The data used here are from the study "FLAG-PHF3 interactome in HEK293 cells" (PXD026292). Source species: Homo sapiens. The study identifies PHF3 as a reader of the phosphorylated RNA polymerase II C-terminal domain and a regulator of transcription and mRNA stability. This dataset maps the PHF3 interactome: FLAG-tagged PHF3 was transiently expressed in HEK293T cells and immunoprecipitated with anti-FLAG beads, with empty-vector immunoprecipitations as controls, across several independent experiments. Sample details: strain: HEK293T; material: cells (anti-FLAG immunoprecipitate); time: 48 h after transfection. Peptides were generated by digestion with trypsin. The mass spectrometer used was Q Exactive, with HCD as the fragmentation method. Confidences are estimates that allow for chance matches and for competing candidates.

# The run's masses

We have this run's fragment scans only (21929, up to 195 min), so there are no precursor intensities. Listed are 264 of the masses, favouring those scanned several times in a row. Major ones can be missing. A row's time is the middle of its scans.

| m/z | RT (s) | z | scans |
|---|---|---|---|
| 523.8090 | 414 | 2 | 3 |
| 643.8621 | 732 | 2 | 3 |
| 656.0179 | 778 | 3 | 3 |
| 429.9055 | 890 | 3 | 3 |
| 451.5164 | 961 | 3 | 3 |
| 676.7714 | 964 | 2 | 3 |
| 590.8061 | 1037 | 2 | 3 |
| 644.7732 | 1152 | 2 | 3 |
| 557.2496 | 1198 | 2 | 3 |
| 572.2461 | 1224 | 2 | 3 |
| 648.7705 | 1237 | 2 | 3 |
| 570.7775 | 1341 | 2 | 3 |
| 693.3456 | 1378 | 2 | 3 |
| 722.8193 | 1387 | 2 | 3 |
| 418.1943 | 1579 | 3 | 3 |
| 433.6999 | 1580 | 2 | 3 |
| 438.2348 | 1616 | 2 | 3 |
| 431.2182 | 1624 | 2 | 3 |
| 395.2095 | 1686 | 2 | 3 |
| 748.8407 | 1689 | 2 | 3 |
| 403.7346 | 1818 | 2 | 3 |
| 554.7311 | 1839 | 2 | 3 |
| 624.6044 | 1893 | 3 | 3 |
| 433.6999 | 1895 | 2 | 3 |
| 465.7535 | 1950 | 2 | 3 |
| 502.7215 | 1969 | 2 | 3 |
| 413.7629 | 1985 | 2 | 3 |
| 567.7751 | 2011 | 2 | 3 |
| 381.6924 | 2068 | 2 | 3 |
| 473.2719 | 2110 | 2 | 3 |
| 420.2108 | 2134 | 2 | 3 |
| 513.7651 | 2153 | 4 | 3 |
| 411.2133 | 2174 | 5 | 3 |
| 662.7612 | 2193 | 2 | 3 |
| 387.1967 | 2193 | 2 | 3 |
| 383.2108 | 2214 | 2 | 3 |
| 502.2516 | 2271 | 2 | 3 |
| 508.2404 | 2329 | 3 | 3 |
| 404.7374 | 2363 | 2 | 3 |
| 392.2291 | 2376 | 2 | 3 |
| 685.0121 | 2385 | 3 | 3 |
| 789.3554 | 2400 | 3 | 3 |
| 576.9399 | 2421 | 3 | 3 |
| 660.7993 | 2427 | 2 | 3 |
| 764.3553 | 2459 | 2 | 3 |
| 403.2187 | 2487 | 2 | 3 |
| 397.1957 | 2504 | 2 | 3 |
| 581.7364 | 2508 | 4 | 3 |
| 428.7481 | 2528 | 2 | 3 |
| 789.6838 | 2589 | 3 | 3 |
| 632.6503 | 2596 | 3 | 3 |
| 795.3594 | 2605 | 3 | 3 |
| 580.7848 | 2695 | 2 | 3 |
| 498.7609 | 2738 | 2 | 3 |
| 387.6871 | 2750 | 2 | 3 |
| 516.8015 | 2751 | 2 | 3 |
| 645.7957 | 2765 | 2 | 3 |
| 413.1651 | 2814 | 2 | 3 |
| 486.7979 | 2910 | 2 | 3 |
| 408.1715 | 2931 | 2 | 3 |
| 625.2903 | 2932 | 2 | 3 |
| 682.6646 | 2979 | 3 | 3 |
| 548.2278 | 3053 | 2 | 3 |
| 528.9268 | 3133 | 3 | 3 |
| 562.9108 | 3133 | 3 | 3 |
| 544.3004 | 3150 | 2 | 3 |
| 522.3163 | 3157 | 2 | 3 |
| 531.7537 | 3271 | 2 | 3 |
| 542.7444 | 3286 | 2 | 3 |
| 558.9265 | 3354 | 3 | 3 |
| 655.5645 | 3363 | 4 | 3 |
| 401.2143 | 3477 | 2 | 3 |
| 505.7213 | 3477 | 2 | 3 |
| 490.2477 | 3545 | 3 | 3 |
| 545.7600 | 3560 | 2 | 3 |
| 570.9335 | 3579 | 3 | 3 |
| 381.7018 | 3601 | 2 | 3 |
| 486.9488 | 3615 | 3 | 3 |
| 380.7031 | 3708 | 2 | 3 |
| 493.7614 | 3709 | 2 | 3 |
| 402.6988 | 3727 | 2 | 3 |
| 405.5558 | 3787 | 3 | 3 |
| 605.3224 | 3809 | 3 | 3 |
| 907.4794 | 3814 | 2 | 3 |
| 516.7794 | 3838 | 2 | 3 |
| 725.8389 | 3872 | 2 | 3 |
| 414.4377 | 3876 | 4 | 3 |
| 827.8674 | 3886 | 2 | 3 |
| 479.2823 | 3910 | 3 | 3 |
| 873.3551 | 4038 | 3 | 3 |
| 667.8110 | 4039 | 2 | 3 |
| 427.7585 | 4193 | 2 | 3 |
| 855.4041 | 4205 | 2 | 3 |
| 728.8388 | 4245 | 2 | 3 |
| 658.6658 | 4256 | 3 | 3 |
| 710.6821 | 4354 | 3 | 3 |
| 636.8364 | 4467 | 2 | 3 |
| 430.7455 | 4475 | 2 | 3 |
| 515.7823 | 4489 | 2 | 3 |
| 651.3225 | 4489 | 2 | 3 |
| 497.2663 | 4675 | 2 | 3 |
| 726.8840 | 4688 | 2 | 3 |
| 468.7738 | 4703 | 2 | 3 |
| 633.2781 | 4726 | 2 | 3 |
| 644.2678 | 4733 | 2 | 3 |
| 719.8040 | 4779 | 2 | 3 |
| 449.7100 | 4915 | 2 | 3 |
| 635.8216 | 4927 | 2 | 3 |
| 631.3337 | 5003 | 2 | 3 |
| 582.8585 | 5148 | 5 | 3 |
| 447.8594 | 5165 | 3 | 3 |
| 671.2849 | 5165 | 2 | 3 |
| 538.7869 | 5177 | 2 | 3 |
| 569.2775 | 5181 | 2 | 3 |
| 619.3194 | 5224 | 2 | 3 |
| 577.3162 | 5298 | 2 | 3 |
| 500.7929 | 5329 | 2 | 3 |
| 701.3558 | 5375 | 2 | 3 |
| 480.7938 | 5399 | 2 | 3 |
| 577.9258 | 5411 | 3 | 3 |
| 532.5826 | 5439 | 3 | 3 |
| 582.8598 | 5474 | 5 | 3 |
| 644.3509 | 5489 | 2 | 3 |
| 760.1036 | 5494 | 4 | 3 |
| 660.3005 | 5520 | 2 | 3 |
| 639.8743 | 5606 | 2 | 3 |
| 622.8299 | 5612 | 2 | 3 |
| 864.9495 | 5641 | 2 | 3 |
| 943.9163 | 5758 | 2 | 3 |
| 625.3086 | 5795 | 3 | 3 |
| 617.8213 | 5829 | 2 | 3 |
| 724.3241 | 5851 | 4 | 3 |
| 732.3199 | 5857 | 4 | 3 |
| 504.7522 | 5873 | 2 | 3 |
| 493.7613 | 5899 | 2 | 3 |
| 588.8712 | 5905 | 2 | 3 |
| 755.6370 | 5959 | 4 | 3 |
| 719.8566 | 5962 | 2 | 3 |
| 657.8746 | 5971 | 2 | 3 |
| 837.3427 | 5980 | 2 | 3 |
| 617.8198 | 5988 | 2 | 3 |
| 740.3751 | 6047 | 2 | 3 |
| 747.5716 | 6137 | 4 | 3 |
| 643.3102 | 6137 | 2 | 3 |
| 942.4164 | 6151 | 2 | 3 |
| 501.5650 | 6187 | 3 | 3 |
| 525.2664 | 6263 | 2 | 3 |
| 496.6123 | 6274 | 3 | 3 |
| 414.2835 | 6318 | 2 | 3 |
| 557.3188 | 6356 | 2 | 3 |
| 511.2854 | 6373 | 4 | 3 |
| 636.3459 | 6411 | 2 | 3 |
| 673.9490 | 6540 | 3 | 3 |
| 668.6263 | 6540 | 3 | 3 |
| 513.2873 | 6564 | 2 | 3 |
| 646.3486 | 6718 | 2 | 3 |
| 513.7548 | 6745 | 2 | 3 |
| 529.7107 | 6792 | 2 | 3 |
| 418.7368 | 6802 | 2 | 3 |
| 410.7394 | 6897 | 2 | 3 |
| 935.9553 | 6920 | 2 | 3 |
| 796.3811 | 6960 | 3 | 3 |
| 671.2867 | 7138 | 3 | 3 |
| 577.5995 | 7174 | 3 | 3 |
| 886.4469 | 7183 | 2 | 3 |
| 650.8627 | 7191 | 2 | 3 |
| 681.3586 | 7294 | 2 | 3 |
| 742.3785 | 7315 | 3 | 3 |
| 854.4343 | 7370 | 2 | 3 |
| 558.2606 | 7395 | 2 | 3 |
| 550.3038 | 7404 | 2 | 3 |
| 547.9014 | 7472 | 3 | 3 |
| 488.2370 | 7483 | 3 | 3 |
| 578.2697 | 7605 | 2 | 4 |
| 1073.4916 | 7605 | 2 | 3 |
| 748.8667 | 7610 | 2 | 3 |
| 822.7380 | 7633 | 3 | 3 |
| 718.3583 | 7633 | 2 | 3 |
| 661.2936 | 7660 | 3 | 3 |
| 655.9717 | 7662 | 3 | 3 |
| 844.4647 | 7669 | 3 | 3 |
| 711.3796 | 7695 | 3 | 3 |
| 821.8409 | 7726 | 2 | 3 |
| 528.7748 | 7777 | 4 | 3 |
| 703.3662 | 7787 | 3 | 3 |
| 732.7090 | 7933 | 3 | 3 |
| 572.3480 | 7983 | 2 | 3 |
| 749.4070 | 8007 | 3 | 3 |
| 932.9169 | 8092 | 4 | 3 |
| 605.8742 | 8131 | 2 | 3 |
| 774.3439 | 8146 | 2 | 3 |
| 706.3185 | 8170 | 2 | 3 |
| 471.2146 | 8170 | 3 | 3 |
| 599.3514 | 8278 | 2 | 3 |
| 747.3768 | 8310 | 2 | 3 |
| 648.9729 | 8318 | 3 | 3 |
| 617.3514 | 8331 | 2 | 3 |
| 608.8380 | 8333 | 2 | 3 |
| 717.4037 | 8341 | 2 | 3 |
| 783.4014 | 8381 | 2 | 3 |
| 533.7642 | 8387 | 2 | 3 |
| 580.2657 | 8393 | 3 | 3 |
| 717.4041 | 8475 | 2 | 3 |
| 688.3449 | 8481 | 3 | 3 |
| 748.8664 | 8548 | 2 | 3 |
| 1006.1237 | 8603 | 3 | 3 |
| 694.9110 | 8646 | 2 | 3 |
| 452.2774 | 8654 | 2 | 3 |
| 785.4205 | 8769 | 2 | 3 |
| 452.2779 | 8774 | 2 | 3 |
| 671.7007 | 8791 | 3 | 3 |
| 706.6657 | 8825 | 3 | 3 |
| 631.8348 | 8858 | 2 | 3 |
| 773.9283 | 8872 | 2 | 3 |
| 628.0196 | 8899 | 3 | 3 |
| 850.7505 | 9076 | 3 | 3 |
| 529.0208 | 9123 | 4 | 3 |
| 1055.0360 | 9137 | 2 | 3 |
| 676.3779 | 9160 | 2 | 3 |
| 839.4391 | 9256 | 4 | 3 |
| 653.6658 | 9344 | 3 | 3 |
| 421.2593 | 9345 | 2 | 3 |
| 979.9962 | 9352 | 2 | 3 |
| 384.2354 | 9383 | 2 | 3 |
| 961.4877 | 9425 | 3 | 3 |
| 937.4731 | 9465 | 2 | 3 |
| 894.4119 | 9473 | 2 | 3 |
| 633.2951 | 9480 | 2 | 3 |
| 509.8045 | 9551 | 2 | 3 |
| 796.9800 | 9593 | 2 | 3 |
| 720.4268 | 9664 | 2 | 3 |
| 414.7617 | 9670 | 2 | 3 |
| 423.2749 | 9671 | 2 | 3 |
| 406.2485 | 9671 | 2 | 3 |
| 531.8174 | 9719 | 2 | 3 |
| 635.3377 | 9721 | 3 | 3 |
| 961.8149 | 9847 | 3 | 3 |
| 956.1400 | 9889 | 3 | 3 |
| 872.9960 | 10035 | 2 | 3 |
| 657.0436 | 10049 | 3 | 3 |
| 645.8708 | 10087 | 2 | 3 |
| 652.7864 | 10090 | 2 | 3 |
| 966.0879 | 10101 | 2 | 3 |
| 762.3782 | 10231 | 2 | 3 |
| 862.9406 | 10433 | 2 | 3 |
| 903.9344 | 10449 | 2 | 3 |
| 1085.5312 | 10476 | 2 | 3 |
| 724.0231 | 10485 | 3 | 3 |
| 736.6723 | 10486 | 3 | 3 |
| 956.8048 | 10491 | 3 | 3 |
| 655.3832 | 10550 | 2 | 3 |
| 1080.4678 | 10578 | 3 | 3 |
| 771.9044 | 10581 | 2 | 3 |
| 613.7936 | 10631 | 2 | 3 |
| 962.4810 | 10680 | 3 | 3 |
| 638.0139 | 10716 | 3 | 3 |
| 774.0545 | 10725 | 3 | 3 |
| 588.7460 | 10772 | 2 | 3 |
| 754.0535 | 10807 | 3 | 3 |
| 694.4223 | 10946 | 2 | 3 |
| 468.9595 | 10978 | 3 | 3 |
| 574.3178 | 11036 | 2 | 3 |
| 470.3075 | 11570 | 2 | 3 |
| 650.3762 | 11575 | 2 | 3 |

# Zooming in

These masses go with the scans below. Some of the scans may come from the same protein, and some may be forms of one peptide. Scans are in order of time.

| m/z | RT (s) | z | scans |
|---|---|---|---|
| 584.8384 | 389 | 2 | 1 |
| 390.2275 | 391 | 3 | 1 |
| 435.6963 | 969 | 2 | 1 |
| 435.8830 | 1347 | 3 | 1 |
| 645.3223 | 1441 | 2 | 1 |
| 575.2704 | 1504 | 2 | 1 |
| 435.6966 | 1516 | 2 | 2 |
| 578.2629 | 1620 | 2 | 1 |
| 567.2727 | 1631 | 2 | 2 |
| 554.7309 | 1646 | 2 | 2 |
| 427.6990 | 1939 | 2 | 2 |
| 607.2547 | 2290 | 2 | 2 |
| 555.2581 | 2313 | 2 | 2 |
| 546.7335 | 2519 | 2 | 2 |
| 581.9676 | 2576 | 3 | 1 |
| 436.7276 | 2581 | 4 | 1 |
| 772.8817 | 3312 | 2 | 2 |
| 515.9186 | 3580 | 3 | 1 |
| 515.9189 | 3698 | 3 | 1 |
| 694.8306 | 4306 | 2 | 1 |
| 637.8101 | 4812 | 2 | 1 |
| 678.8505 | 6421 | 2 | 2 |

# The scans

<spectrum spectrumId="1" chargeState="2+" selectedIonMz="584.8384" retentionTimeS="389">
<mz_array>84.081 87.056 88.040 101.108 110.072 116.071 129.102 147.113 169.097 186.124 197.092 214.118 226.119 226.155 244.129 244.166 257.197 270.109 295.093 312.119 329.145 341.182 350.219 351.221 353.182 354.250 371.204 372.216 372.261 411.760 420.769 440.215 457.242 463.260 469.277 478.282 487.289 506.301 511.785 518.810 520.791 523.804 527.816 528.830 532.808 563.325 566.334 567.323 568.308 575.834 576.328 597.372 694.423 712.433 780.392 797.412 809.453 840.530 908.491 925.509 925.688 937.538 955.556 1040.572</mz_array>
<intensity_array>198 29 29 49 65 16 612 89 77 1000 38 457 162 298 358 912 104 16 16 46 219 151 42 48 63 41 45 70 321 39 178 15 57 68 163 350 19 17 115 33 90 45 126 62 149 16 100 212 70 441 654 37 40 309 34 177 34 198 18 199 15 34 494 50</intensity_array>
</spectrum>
Explained peaks: 147.113 y1, 244.166 y2, 372.261 y3, 487.289 y4, 712.433 y6, 840.530 y7, 420.769 y7++, 955.556 y8, 478.282 y8++, 527.816 y9++, 214.118 b2, 329.145 b3, 457.242 b4, 797.412 b7, 925.509 b8, 463.260 b8++, 511.785 b9++, 129.102 y1-H2O, 226.155 y2-H2O, 354.250 y3-H2O, 469.277 y4-H2O, 566.334 y5-H2O, 694.423 y6-H2O, 411.760 y7-H2O++, 937.538 y8-H2O, 518.810 y9-H2O++, 197.092 b2-NH3, 312.119 b3-NH3, 440.215 b4-NH3, 567.323 b5-H2O, 568.308 b5-NH3, 780.392 b7-NH3, 908.491 b8-NH3, 87.056 a1, 186.124 a2, 575.834 precursor-H2O++, 576.328 precursor-NH3++, 244.129 DK internal, 257.197 KK internal, 341.182 KPD internal, 84.081 imm. K-NH3, 88.040 imm. D, 101.108 imm. K
Interpretation: NVDKKPDKPK (almost certain)

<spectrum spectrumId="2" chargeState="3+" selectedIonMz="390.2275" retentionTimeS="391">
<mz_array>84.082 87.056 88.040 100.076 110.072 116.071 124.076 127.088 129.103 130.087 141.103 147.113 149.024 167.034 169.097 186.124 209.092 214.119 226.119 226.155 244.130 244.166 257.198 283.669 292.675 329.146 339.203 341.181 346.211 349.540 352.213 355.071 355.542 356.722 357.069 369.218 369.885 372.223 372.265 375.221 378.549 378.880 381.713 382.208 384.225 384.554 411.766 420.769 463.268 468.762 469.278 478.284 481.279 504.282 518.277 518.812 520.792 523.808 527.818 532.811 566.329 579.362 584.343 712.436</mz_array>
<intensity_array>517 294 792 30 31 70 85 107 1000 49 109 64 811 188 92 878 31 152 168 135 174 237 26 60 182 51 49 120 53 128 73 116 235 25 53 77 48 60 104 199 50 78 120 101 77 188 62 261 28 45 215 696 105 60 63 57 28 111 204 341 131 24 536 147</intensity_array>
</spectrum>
Same neutral mass as scan 1, in a different charge state and at about the same time. The peaks in common include that scan's b3, y1, y2, y3, y6, y7++, y8++ and y9++.
Explained peaks: 147.113 y1, 244.166 y2, 372.265 y3, 584.343 y5, 292.675 y5++, 712.436 y6, 356.722 y6++, 420.769 y7++, 478.284 y8++, 527.818 y9++, 352.213 y9+++, 214.119 b2, 329.146 b3, 129.103 y1-H2O, 130.087 y1-NH3, 226.155 y2-H2O, 469.278 y4-H2O, 566.329 y5-H2O, 283.669 y5-H2O++, 411.766 y7-H2O++, 518.812 y9-H2O++, 87.056 a1, 186.124 a2, 384.225 precursor-H2O+++, 384.554 precursor-NH3+++, 244.130 DK internal, 257.198 KK internal, 341.181 KPD internal, 372.223 DKK internal, 84.082 imm. K-NH3, 88.040 imm. D
Interpretation: NVDKKPDKPK (almost certain)

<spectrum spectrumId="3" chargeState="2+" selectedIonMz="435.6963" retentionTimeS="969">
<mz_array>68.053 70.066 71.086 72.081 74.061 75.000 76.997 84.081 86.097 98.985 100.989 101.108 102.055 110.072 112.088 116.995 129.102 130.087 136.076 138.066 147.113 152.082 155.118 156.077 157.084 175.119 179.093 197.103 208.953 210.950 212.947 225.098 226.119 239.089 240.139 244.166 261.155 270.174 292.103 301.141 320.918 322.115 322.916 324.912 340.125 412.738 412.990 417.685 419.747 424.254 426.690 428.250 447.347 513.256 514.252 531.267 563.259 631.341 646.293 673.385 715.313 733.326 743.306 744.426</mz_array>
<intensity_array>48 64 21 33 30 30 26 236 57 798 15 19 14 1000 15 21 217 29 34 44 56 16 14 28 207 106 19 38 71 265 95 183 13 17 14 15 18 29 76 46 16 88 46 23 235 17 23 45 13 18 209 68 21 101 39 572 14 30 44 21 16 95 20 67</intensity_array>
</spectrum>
Explained peaks: 175.119 y1, 531.267 y4, 646.293 y5, 733.326 y6, 225.098 b2, 340.125 b3, 513.256 y4-H2O, 715.313 y6-H2O, 322.115 b3-H2O, 197.103 a2, 426.690 precursor-H2O++, 70.066 imm. P, 110.072 imm. H, 112.088 imm. R-NH3
Interpretation: HSDPW[Oxidation]GR (about even)

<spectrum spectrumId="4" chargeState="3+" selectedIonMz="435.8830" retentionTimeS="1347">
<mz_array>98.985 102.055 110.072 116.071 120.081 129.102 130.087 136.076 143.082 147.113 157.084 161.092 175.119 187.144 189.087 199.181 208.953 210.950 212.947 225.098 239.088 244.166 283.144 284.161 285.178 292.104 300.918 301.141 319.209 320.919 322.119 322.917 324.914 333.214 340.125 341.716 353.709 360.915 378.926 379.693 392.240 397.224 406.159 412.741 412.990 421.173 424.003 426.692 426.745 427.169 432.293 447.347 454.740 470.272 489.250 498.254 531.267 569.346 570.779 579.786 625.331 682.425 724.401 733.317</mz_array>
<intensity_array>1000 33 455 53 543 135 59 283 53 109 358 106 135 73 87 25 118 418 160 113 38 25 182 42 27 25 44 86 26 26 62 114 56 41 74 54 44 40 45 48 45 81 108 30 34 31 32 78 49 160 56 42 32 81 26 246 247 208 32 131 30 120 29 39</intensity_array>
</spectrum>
Explained peaks: no assignments
Interpretation: no confident match

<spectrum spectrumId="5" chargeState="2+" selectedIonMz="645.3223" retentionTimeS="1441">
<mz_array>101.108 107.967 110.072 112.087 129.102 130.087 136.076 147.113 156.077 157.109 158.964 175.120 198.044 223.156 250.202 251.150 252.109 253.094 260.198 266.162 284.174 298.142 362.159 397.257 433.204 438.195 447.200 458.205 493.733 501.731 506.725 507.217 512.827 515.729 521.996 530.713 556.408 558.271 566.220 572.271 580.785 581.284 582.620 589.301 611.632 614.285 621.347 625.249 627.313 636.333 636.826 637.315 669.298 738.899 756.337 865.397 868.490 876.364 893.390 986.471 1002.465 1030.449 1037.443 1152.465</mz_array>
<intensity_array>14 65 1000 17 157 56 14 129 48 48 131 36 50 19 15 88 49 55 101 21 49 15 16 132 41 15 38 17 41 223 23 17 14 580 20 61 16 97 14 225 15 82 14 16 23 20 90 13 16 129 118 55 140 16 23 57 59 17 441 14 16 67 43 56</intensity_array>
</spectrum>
Explained peaks: 147.113 y1, 260.198 y2, 397.257 y3, 621.347 y5, 986.471 y8, 669.298 b5, 756.337 b6, 893.390 b7, 447.200 b7++, 1030.449 b8, 515.729 b8++, 572.271 b9++, 129.102 y1-H2O, 130.087 y1-NH3, 558.271 y9-H2O++, 876.364 b7-NH3, 438.195 b7-H2O++, 506.725 b8-H2O++, 507.217 b8-NH3++, 865.397 a7, 223.156 HL-CO internal, 251.150 HL internal, 362.159 SHH internal, 101.108 imm. K, 110.072 imm. H, 112.087 imm. R-NH3, 136.076 imm. Y
Interpretation: RFYSDSHHLK (almost certain)

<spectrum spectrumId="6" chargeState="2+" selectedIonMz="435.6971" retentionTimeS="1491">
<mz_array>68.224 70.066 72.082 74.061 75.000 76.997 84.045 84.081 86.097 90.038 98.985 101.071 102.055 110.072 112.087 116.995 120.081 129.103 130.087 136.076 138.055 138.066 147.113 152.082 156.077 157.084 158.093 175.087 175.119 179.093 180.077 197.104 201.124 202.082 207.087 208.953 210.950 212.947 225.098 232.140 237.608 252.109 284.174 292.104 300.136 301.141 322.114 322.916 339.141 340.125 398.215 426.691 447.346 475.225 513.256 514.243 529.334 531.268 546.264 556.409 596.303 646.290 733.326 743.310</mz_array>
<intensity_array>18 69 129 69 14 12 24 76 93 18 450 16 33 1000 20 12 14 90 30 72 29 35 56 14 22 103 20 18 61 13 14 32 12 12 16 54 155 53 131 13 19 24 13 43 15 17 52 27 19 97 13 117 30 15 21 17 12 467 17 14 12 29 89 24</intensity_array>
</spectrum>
Explained peaks: 175.119 y1, 232.140 y2, 531.268 y4, 646.290 y5, 733.326 y6, 225.098 b2, 340.125 b3, 158.093 y1-NH3, 513.256 y4-H2O, 514.243 y4-NH3, 207.087 b2-H2O, 322.114 b3-H2O, 197.104 a2, 426.691 precursor-H2O++, 300.136 PW[Oxidation] internal, 70.066 imm. P, 110.072 imm. H, 112.087 imm. R-NH3
Interpretation: HSDPW[Oxidation]GR (more likely than not)

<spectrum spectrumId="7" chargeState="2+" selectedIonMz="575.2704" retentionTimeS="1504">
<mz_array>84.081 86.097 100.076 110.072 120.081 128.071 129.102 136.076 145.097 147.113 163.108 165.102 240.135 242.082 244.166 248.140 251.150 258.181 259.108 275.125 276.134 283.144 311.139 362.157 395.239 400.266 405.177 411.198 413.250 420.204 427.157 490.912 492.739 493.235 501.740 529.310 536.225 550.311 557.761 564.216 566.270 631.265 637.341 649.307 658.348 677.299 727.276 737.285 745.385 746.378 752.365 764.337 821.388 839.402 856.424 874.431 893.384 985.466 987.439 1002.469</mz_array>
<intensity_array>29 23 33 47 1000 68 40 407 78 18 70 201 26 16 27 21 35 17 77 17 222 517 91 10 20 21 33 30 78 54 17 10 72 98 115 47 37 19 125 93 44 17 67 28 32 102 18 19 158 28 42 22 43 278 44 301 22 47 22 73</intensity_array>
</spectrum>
Explained peaks: 147.113 y1, 413.250 y3, 550.311 y4, 637.341 y5, 752.365 y6, 839.402 y7, 420.204 y7++, 1002.469 y8, 501.740 y8++, 311.139 b2, 737.285 b6, 129.102 y1-H2O, 395.239 y3-H2O, 821.388 y7-H2O, 411.198 y7-H2O++, 283.144 a2, 566.270 precursor-H2O++, 427.157 SDSH internal, 84.081 imm. K-NH3, 86.097 imm. L/I, 110.072 imm. H, 120.081 imm. F, 136.076 imm. Y
Interpretation: FYSDSHH[Oxidation]LK (more likely than not)

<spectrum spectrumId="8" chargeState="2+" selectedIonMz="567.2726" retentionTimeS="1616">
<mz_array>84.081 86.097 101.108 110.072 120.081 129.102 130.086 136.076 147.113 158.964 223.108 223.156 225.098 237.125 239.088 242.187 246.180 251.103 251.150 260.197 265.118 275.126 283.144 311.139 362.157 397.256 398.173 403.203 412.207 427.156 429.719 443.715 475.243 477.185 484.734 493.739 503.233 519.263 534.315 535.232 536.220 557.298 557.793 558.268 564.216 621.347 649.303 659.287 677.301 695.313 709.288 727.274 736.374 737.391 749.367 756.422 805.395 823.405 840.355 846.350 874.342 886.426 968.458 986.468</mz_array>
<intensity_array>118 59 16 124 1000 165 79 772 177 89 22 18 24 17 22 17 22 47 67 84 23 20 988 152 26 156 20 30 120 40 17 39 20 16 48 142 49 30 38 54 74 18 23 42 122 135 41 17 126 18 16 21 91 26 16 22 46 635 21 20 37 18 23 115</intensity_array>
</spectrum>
Compared with scan 5, this peptide measures about 156.10 Da lighter. The peaks in common include scan 5's y1, y2, y3, y5 and y8. Moved by the same mass: scan 5's b8 to 874.342 (b7 here).
Explained peaks: 147.113 y1, 260.197 y2, 397.256 y3, 534.315 y4, 621.347 y5, 736.374 y6, 823.405 y7, 412.207 y7++, 986.468 y8, 493.739 y8++, 311.139 b2, 398.173 b3, 874.342 b7, 129.102 y1-H2O, 130.086 y1-NH3, 242.187 y2-H2O, 805.395 y7-H2O, 403.203 y7-H2O++, 968.458 y8-H2O, 484.734 y8-H2O++, 283.144 a2, 846.350 a7, 558.268 precursor-H2O++, 223.108 YS-CO internal, 223.156 HL-CO internal, 225.098 SH internal, 251.103 YS internal, 251.150 HL internal, 275.126 HH internal, 362.157 SHH internal, 427.156 SDSH internal, 475.243 SHHL internal, 477.185 DSHH internal, 84.081 imm. K-NH3, 86.097 imm. L/I, 101.108 imm. K, 110.072 imm. H, 120.081 imm. F, 136.076 imm. Y
Interpretation: FYSDSHHLK (almost certain)

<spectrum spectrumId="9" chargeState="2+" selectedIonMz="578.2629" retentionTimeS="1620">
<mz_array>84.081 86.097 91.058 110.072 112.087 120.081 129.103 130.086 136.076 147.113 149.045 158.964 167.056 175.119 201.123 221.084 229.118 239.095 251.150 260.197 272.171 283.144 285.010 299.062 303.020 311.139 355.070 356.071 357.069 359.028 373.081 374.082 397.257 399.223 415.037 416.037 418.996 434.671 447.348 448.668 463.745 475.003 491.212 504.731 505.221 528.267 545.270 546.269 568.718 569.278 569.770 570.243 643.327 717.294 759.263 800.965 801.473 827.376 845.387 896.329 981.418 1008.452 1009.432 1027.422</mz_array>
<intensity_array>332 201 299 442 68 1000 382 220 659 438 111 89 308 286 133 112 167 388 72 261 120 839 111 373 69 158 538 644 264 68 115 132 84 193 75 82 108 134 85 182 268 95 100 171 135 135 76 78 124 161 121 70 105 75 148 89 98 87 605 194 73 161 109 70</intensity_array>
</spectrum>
Against scan 8, this peptide measures about 21.98 Da heavier. Shared peaks include scan 8's b2, y1, y2 and y3. Shifted by that mass, divided by the ion's charge: that scan's b7 to 896.329, y7 to 845.387, y8 to 1008.452, y8++ to 504.731.
Explained peaks: 147.113 y1, 260.197 y2, 397.257 y3, 845.387 y7, 1008.452 y8, 504.731 y8++, 311.139 b2, 759.263 b6, 896.329 b7, 448.668 b7++, 129.103 y1-H2O, 130.086 y1-NH3, 827.376 y7-H2O, 283.144 a2, 251.150 HL internal, 84.081 imm. K-NH3, 86.097 imm. L/I, 110.072 imm. H, 120.081 imm. F, 136.076 imm. Y
Interpretation: FYSDSHHLK + a sodium ion in place of a proton (+21.982 Da) (site open) (highly likely)

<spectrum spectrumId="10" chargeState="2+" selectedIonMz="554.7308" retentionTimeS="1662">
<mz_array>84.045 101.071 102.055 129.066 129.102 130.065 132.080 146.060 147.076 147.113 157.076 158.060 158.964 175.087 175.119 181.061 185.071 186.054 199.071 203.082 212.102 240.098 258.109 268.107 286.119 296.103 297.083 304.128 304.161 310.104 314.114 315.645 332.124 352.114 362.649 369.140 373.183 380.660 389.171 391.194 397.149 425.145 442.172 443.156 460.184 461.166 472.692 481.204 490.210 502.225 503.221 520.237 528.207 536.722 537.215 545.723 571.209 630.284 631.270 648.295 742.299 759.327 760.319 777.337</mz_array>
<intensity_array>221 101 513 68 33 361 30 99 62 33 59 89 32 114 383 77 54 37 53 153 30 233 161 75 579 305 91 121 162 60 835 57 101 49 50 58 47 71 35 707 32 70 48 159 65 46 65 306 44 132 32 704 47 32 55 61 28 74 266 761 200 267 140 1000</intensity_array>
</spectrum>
Explained peaks: 175.119 y1, 304.161 y2, 391.194 y3, 520.237 y4, 648.295 y5, 777.337 y6, 389.171 y6++, 490.210 y7++, 332.124 b2, 461.166 b3, 373.183 y3-H2O, 502.225 y4-H2O, 630.284 y5-H2O, 631.270 y5-NH3, 315.645 y5-H2O++, 759.327 y6-H2O, 380.660 y6-NH3++, 481.204 y7-H2O++, 314.114 b2-H2O, 443.156 b3-H2O, 571.209 b4-H2O, 102.055 a1, 304.128 a2, 545.723 precursor-H2O++, 240.098 EQ-H2O internal, 258.109 EQ internal, 442.172 W[Oxidation]EQ-H2O internal, 460.184 W[Oxidation]EQ internal, 84.045 imm. E-H2O, 101.071 imm. Q
Interpretation: EW[Oxidation]EQESER (highly likely)

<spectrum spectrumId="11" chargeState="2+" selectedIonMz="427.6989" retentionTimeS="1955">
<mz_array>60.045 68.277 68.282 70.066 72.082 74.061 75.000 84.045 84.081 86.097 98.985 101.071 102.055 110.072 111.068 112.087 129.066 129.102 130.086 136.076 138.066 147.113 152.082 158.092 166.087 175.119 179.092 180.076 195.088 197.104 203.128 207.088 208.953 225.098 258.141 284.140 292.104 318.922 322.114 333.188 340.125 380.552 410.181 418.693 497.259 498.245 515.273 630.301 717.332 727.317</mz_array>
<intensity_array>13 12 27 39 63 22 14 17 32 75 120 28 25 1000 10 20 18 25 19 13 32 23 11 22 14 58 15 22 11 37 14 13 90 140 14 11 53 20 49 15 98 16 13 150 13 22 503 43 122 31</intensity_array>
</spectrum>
Explained peaks: 175.119 y1, 515.273 y4, 258.141 y4++, 630.301 y5, 717.332 y6, 225.098 b2, 340.125 b3, 158.092 y1-NH3, 497.259 y4-H2O, 498.245 y4-NH3, 207.088 b2-H2O, 322.114 b3-H2O, 197.104 a2, 418.693 precursor-H2O++, 284.140 PW internal, 60.045 imm. S, 70.066 imm. P, 110.072 imm. H, 112.087 imm. R-NH3
Interpretation: HSDPWGR (highly likely)

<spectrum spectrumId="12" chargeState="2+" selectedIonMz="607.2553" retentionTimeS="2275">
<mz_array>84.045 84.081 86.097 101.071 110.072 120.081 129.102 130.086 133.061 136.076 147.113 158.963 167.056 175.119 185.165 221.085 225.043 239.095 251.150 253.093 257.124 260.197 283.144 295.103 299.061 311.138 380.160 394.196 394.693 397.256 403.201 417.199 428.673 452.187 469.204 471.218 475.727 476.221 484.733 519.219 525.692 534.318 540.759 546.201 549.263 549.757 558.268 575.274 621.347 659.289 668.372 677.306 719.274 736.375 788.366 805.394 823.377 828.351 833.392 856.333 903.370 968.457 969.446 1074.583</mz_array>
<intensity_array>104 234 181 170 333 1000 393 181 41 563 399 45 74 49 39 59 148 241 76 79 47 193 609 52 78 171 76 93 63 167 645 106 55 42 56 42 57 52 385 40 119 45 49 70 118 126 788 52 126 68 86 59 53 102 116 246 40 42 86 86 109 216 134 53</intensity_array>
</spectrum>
Relative to scan 8, this peptide measures about 79.97 Da heavier. Recurring here: that scan's b2, y1, y2, y3, y4, y5 and y6. Moved by the same mass, divided by the ion's charge: scan 8's y7 to 903.370, y7++ to 452.187.
Explained peaks: 147.113 y1, 260.197 y2, 397.256 y3, 534.318 y4, 621.347 y5, 736.375 y6, 903.370 y7, 452.187 y7++, 311.138 b2, 129.102 y1-H2O, 130.086 y1-NH3, 805.394 y7-H3PO4, 403.201 y7-H3PO4++, 968.457 y8-H3PO4, 484.733 y8-H3PO4++, 380.160 b3-H3PO4, 719.274 b6-H3PO4, 856.333 b7-H3PO4, 428.673 b7-H3PO4++, 283.144 a2, 558.268 precursor-H3PO4++, 251.150 HL internal, 84.081 imm. K-NH3, 86.097 imm. L/I, 110.072 imm. H, 120.081 imm. F, 136.076 imm. Y
Interpretation: FYS[Phospho]DSHHLK (almost certain)

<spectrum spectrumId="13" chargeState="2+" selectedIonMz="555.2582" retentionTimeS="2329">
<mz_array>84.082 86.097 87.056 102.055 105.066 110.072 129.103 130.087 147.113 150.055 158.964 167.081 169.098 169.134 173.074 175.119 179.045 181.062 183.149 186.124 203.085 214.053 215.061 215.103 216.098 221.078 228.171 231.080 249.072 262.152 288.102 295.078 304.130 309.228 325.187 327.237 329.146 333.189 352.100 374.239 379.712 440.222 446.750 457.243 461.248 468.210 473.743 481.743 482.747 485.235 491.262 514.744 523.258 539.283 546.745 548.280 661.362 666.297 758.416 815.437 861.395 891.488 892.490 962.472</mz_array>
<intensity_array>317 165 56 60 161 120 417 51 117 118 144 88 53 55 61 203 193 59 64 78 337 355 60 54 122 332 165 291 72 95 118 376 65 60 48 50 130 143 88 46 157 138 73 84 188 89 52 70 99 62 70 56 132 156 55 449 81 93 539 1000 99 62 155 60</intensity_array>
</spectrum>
Explained peaks: 175.119 y1, 262.152 y2, 333.189 y3, 461.248 y4, 548.280 y5, 661.362 y6, 758.416 y7, 379.712 y7++, 815.437 y8, 962.472 y9, 481.743 y9++, 295.078 b2, 352.100 b3, 231.080 b2-CH4SO, 288.102 b3-CH4SO, 523.258 precursor-CH4SO++, 546.745 precursor-NH3++, 86.097 imm. L/I
Interpretation: M[Oxidation]M[Oxidation]GPLSQASR (almost certain)

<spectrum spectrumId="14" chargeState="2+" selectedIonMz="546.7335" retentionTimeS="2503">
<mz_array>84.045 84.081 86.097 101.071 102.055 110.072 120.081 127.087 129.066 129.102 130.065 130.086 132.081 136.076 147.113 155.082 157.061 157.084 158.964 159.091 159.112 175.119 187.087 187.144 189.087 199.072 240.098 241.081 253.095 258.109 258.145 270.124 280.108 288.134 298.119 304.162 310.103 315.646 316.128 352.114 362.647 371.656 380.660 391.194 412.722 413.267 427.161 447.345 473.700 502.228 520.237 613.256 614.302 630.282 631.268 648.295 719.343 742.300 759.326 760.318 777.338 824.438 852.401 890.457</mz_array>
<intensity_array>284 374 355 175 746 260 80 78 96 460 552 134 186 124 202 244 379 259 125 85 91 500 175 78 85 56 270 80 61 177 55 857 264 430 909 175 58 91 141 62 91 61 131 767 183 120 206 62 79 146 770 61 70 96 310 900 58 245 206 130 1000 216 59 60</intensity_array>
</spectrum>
Against scan 10, the neutral mass is about 15.99 Da lighter. Shared peaks include that scan's y1, y2, y3, y4, y5 and y6. Moved by the same mass: that scan's b2 to 316.128.
Explained peaks: 175.119 y1, 304.162 y2, 391.194 y3, 520.237 y4, 648.295 y5, 777.338 y6, 316.128 b2, 502.228 y4-H2O, 630.282 y5-H2O, 631.268 y5-NH3, 315.646 y5-H2O++, 759.326 y6-H2O, 760.318 y6-NH3, 380.660 y6-NH3++, 473.700 y7-NH3++, 298.119 b2-H2O, 427.161 b3-H2O, 102.055 a1, 288.134 a2, 240.098 EQ-H2O internal, 258.109 EQ internal, 84.045 imm. E-H2O, 101.071 imm. Q, 159.091 imm. W
Interpretation: EWEQESER (almost certain)

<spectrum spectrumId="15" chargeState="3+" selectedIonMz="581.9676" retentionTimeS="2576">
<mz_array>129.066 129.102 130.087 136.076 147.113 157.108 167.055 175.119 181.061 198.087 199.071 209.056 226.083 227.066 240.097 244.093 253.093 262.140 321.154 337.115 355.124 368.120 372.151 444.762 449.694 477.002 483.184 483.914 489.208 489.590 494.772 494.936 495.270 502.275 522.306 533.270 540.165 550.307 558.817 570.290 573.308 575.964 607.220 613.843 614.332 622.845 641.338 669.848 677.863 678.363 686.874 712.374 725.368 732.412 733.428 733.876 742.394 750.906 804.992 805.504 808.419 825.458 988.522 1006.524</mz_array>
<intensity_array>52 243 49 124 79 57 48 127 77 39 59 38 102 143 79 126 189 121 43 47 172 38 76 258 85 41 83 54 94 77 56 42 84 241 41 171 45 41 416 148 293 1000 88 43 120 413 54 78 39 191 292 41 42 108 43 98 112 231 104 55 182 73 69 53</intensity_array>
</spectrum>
Explained peaks: 147.113 y1, 732.412 y6, 444.762 y7++, 502.275 y8++, 558.817 y9++, 622.845 y10++, 686.874 y11++, 750.906 y12++, 808.419 y13++, 244.093 b2, 372.151 b3, 129.102 y1-H2O, 130.087 y1-NH3, 550.307 y9-NH3++, 613.843 y10-H2O++, 614.332 y10-NH3++, 677.863 y11-H2O++, 678.363 y11-NH3++, 742.394 y12-NH3++, 226.083 b2-H2O, 227.066 b2-NH3, 355.124 b3-NH3, 483.184 b4-NH3, 575.964 precursor-H2O+++
Interpretation: QDQQQLDRPFNR[Methyl]GK (more likely than not)

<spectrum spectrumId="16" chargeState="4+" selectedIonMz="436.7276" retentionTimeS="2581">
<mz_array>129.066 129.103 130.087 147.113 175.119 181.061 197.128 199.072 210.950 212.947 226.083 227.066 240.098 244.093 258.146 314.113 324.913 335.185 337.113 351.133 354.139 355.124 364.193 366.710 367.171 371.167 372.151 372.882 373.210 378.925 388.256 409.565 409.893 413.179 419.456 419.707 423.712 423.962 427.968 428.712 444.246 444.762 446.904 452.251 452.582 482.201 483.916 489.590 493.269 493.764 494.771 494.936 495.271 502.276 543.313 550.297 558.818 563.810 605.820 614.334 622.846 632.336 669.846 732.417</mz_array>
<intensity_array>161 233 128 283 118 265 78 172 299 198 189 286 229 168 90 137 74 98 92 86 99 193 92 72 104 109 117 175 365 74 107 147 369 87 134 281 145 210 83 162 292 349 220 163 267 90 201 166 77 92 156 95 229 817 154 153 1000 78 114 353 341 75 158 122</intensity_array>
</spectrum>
Explained peaks: 147.113 y1, 732.417 y6, 366.710 y6++, 444.762 y7++, 502.276 y8++, 335.185 y8+++, 558.818 y9++, 372.882 y9+++, 622.846 y10++, 244.093 b2, 372.151 b3, 129.103 y1-H2O, 130.087 y1-NH3, 493.269 y8-H2O++, 493.764 y8-NH3++, 550.297 y9-NH3++, 614.334 y10-NH3++, 226.083 b2-H2O, 227.066 b2-NH3, 354.139 b3-H2O, 355.124 b3-NH3, 482.201 b4-H2O
Interpretation: QDQQQLDRPFNR[Methyl]GK (more likely than not)

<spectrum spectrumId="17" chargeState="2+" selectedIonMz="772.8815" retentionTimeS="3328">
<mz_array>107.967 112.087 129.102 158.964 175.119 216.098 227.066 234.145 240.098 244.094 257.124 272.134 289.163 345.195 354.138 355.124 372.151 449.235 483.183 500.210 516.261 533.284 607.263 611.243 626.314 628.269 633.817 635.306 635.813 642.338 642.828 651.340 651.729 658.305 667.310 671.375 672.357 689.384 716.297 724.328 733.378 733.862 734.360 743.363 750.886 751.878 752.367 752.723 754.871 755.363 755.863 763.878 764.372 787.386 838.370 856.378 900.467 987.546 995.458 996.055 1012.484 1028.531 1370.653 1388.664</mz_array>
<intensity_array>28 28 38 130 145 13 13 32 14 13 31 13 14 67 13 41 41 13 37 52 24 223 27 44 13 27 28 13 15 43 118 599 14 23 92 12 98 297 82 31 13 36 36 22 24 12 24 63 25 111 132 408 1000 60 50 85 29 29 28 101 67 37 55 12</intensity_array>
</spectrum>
Explained peaks: 175.119 y1, 289.163 y2, 533.284 y4, 689.384 y5, 651.340 y10++, 244.094 b2, 372.151 b3, 500.210 b4, 628.269 b5, 856.378 b7, 1012.484 b8, 1370.653 b11, 272.134 y2-NH3, 516.261 y4-NH3, 672.357 y5-NH3, 787.386 y6-NH3, 900.467 y7-NH3, 1028.531 y8-NH3, 642.338 y10-H2O++, 642.828 y10-NH3++, 227.066 b2-NH3, 354.138 b3-H2O, 355.124 b3-NH3, 483.183 b4-NH3, 611.243 b5-NH3, 724.328 b6-NH3, 838.370 b7-H2O, 995.458 b8-NH3, 216.098 a2, 763.878 precursor-H2O++, 764.372 precursor-NH3++, 257.124 QQ internal, 112.087 imm. R-NH3
Interpretation: QDQQQLDRPFNR (almost certain)

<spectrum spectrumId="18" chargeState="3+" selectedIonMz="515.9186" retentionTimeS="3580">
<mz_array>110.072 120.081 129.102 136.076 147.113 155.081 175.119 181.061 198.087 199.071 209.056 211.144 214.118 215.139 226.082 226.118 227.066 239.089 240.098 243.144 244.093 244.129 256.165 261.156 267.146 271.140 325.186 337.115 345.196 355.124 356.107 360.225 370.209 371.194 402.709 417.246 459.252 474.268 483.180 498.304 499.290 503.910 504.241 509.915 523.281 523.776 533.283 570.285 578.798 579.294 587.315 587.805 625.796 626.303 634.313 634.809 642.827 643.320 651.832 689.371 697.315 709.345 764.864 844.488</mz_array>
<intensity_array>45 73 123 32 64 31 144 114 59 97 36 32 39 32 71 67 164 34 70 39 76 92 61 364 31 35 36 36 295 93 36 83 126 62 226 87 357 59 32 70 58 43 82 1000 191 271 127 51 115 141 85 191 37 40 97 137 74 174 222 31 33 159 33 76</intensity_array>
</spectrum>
Explained peaks: 175.119 y1, 533.283 y4, 267.146 y4++, 345.196 y5++, 402.709 y6++, 459.252 y7++, 523.281 y8++, 587.315 y9++, 651.832 y10++, 709.345 y11++, 244.093 b2, 578.798 y9-NH3++, 642.827 y10-H2O++, 643.320 y10-NH3++, 226.082 b2-H2O, 227.066 b2-NH3, 355.124 b3-H2O, 356.107 b3-NH3, 483.180 b4-H2O, 509.915 precursor-H2O+++, 370.209 QQL internal, 120.081 imm. F, 579.294 y9-NH3++ 13C
Interpretation: QDQ[Deamidated]QQLDRPFNR (about even) / QDQQ[Deamidated]QLDRPFNR (less likely) / QDQQQ[Deamidated]LDRPFNR (less likely)

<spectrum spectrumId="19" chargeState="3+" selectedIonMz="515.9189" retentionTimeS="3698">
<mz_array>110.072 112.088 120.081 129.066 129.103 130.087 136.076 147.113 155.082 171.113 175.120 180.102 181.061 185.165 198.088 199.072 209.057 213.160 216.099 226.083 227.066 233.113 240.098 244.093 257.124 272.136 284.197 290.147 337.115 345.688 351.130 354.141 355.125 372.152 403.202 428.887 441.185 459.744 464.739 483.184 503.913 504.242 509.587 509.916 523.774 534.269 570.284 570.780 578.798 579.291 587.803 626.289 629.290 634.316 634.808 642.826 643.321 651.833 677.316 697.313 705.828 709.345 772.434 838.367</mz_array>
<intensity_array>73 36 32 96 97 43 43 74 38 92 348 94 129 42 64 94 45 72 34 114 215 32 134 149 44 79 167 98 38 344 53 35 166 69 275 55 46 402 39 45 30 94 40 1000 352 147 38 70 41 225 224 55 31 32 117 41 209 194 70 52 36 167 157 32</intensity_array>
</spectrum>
Against scan 17, the neutral mass is about 0.99 Da heavier. Recurring here: scan 17's b2, b3 and y1. Moved by the same mass, divided by the ion's charge: scan 17's y2 to 290.147, y4 to 534.269, y10++ to 651.833.
Explained peaks: 175.120 y1, 290.147 y2, 534.269 y4, 345.688 y5++, 403.202 y6++, 459.744 y7++, 523.774 y8++, 587.803 y9++, 651.833 y10++, 709.345 y11++, 244.093 b2, 372.152 b3, 272.136 y2-H2O, 578.798 y9-H2O++, 579.291 y9-NH3++, 642.826 y10-H2O++, 643.321 y10-NH3++, 226.083 b2-H2O, 227.066 b2-NH3, 354.141 b3-H2O, 355.125 b3-NH3, 483.184 b4-NH3, 838.367 b7-H2O, 677.316 b11-H2O++, 216.099 a2, 509.916 precursor-H2O+++, 257.124 QQ internal, 112.088 imm. R-NH3, 120.081 imm. F
Interpretation: QDQQQLDRPFN[Deamidated]R (almost certain)

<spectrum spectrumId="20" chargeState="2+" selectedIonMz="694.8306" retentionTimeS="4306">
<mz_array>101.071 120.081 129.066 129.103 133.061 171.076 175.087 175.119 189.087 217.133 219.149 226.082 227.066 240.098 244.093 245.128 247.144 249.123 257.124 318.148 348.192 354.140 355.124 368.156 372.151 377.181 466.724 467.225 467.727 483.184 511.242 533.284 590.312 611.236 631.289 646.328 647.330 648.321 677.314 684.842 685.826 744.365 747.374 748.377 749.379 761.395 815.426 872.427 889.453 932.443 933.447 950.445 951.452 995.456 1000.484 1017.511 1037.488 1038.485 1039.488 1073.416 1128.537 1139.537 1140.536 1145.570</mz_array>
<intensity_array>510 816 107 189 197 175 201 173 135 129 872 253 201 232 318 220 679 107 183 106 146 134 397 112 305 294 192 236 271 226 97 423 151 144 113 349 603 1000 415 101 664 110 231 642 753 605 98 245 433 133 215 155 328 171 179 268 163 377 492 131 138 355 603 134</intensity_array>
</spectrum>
Against scan 17, the neutral mass is about 156.10 Da lighter. Shared peaks include scan 17's b2 and b3. Shifted by that mass: scan 17's y2 to 133.061 (y1 here), y4 to 377.181 (y3 here), y5 to 533.284 (y4 here).
Explained peaks: 133.061 y1, 377.181 y3, 533.284 y4, 761.395 y6, 889.453 y7, 1017.511 y8, 1145.570 y9, 244.093 b2, 372.151 b3, 631.289 y5-NH3, 744.365 y6-NH3, 872.427 y7-NH3, 1000.484 y8-NH3, 1128.537 y9-NH3, 226.082 b2-H2O, 227.066 b2-NH3, 354.140 b3-H2O, 355.124 b3-NH3, 483.184 b4-NH3, 611.236 b5-NH3, 995.456 b8-NH3, 101.071 a1, 685.826 precursor-H2O++, 217.133 PF-CO internal, 245.128 PF internal, 257.124 QQ internal, 120.081 imm. F
Interpretation: QDQQQLDRPFN (almost certain)

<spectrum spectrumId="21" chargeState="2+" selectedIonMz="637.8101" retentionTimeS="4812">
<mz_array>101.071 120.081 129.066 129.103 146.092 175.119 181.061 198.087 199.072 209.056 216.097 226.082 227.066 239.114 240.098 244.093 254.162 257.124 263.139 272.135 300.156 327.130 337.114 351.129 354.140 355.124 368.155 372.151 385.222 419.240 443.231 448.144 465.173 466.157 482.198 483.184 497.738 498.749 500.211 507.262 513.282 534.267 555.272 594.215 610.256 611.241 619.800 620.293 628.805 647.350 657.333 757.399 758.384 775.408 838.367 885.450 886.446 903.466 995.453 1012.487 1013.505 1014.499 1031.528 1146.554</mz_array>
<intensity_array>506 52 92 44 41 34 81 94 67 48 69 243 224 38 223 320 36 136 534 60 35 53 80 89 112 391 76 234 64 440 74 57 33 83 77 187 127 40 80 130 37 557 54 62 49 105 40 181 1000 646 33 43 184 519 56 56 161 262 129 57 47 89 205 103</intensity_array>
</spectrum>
Relative to scan 20, this peptide measures about 114.04 Da lighter. The peaks in common include scan 20's b2 and b3. Moved by the same mass: scan 20's y3 to 263.139 (y2 here), y4 to 419.240 (y3 here), y6 to 647.350 (y5 here), y7 to 775.408 (y6 here), y8 to 903.466 (y7 here).
Explained peaks: 263.139 y2, 419.240 y3, 534.267 y4, 647.350 y5, 775.408 y6, 903.466 y7, 1031.528 y8, 1146.554 y9, 244.093 b2, 372.151 b3, 500.211 b4, 1012.487 b8, 555.272 b9++, 757.399 y6-H2O, 758.384 y6-NH3, 885.450 y7-H2O, 886.446 y7-NH3, 443.231 y7-H2O++, 1014.499 y8-NH3, 507.262 y8-H2O++, 226.082 b2-H2O, 227.066 b2-NH3, 354.140 b3-H2O, 355.124 b3-NH3, 482.198 b4-H2O, 483.184 b4-NH3, 610.256 b5-H2O, 611.241 b5-NH3, 838.367 b7-H2O, 995.453 b8-NH3, 497.738 b8-H2O++, 101.071 a1, 216.097 a2, 628.805 precursor-H2O++, 254.162 RP internal, 257.124 QQ internal, 272.135 DR internal, 385.222 LDR internal, 513.282 QLDR internal, 120.081 imm. F
Interpretation: QDQQQLDRPF (almost certain)

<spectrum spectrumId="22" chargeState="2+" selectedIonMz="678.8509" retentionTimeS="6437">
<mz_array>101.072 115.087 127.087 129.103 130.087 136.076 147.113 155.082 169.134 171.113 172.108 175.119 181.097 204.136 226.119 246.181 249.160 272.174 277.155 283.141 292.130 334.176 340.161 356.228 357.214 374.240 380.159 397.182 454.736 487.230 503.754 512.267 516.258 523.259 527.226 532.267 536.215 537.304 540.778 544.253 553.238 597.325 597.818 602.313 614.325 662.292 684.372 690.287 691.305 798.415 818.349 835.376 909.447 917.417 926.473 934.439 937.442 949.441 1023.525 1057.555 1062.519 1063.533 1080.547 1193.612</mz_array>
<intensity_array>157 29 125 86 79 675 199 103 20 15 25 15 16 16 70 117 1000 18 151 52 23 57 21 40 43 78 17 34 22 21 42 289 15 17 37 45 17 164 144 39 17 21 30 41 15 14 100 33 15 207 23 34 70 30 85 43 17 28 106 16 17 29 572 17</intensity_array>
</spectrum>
Explained peaks: 147.113 y1, 246.181 y2, 374.240 y3, 537.304 y4, 684.372 y5, 798.415 y6, 926.473 y7, 1023.525 y8, 512.267 y8++, 1080.547 y9, 540.778 y9++, 597.325 y10++, 277.155 b2, 334.176 b3, 129.103 y1-H2O, 130.087 y1-NH3, 356.228 y3-H2O, 357.214 y3-NH3, 909.447 y7-NH3, 503.754 y8-NH3++, 532.267 y9-NH3++, 249.160 a2, 127.087 GP-CO internal, 155.082 GP internal, 171.113 IG internal, 226.119 PQ internal, 283.141 GPQ internal, 292.130 YQ internal, 340.161 PQN internal, 397.182 GPQN internal, 487.230 PQNF internal, 553.238 QNFY internal, 101.072 imm. Q, 136.076 imm. Y
Interpretation: YIGPQNFYQVK (almost certain)

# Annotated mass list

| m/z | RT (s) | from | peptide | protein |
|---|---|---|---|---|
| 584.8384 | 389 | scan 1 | NVDKKPDKPK | PHF3 |
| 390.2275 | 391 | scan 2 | NVDKKPDKPK | PHF3 |
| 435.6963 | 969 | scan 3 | HSDPW[Oxidation]GR (uncertain) | PHF3, if the peptide is right |
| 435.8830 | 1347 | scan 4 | not assigned | - |
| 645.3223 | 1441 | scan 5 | RFYSDSHHLK | PHF3 |
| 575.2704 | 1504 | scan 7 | FYSDSHH[Oxidation]LK (uncertain) | PHF3, if the peptide is right |
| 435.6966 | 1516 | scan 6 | HSDPW[Oxidation]GR (uncertain) | PHF3, if the peptide is right |
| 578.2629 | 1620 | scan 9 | FYSDSHHLK with a sodium ion in place of a proton (+21.982 Da); the site is not settled | PHF3 |
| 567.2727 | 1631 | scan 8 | FYSDSHHLK | PHF3 |
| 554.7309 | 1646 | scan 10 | EW[Oxidation]EQESER | PHF3 |
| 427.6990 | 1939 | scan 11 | HSDPWGR | PHF3 |
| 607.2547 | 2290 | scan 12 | FYS[Phospho]DSHHLK | PHF3 |
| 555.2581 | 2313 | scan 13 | M[Oxidation]M[Oxidation]GPLSQASR | PHF3 |
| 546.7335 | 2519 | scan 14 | EWEQESER | PHF3 |
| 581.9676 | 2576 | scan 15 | QDQQQLDRPFNR[Methyl]GK (uncertain) | PHF3, if the peptide is right |
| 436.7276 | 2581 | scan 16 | QDQQQLDRPFNR[Methyl]GK (uncertain) | PHF3, if the peptide is right |
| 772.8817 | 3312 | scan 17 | QDQQQLDRPFNR | PHF3 |
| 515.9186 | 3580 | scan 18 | QDQ[Deamidated]QQLDRPFNR (site uncertain) | PHF3 |
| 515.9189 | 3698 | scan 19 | QDQQQLDRPFN[Deamidated]R | PHF3 |
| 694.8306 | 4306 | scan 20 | QDQQQLDRPFN | PHF3 |
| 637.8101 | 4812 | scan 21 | QDQQQLDRPF | PHF3 |
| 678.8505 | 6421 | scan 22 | YIGPQNFYQVK | PHF3 |

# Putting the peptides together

- Scans 1, 2, 5, 8, 9, 10, 11, 12, 13, 14, 17, 18, 19, 20, 21 and 22: 10 peptides of PHD finger protein 3 (PHF3, Q92576). These scans cover residues 1868-1888, 1897-1915, 1922-1931, 1938-1945 and 1991-2000 of its 2039 residues. Scans 3, 6, 7, 15 and 16 may belong here too.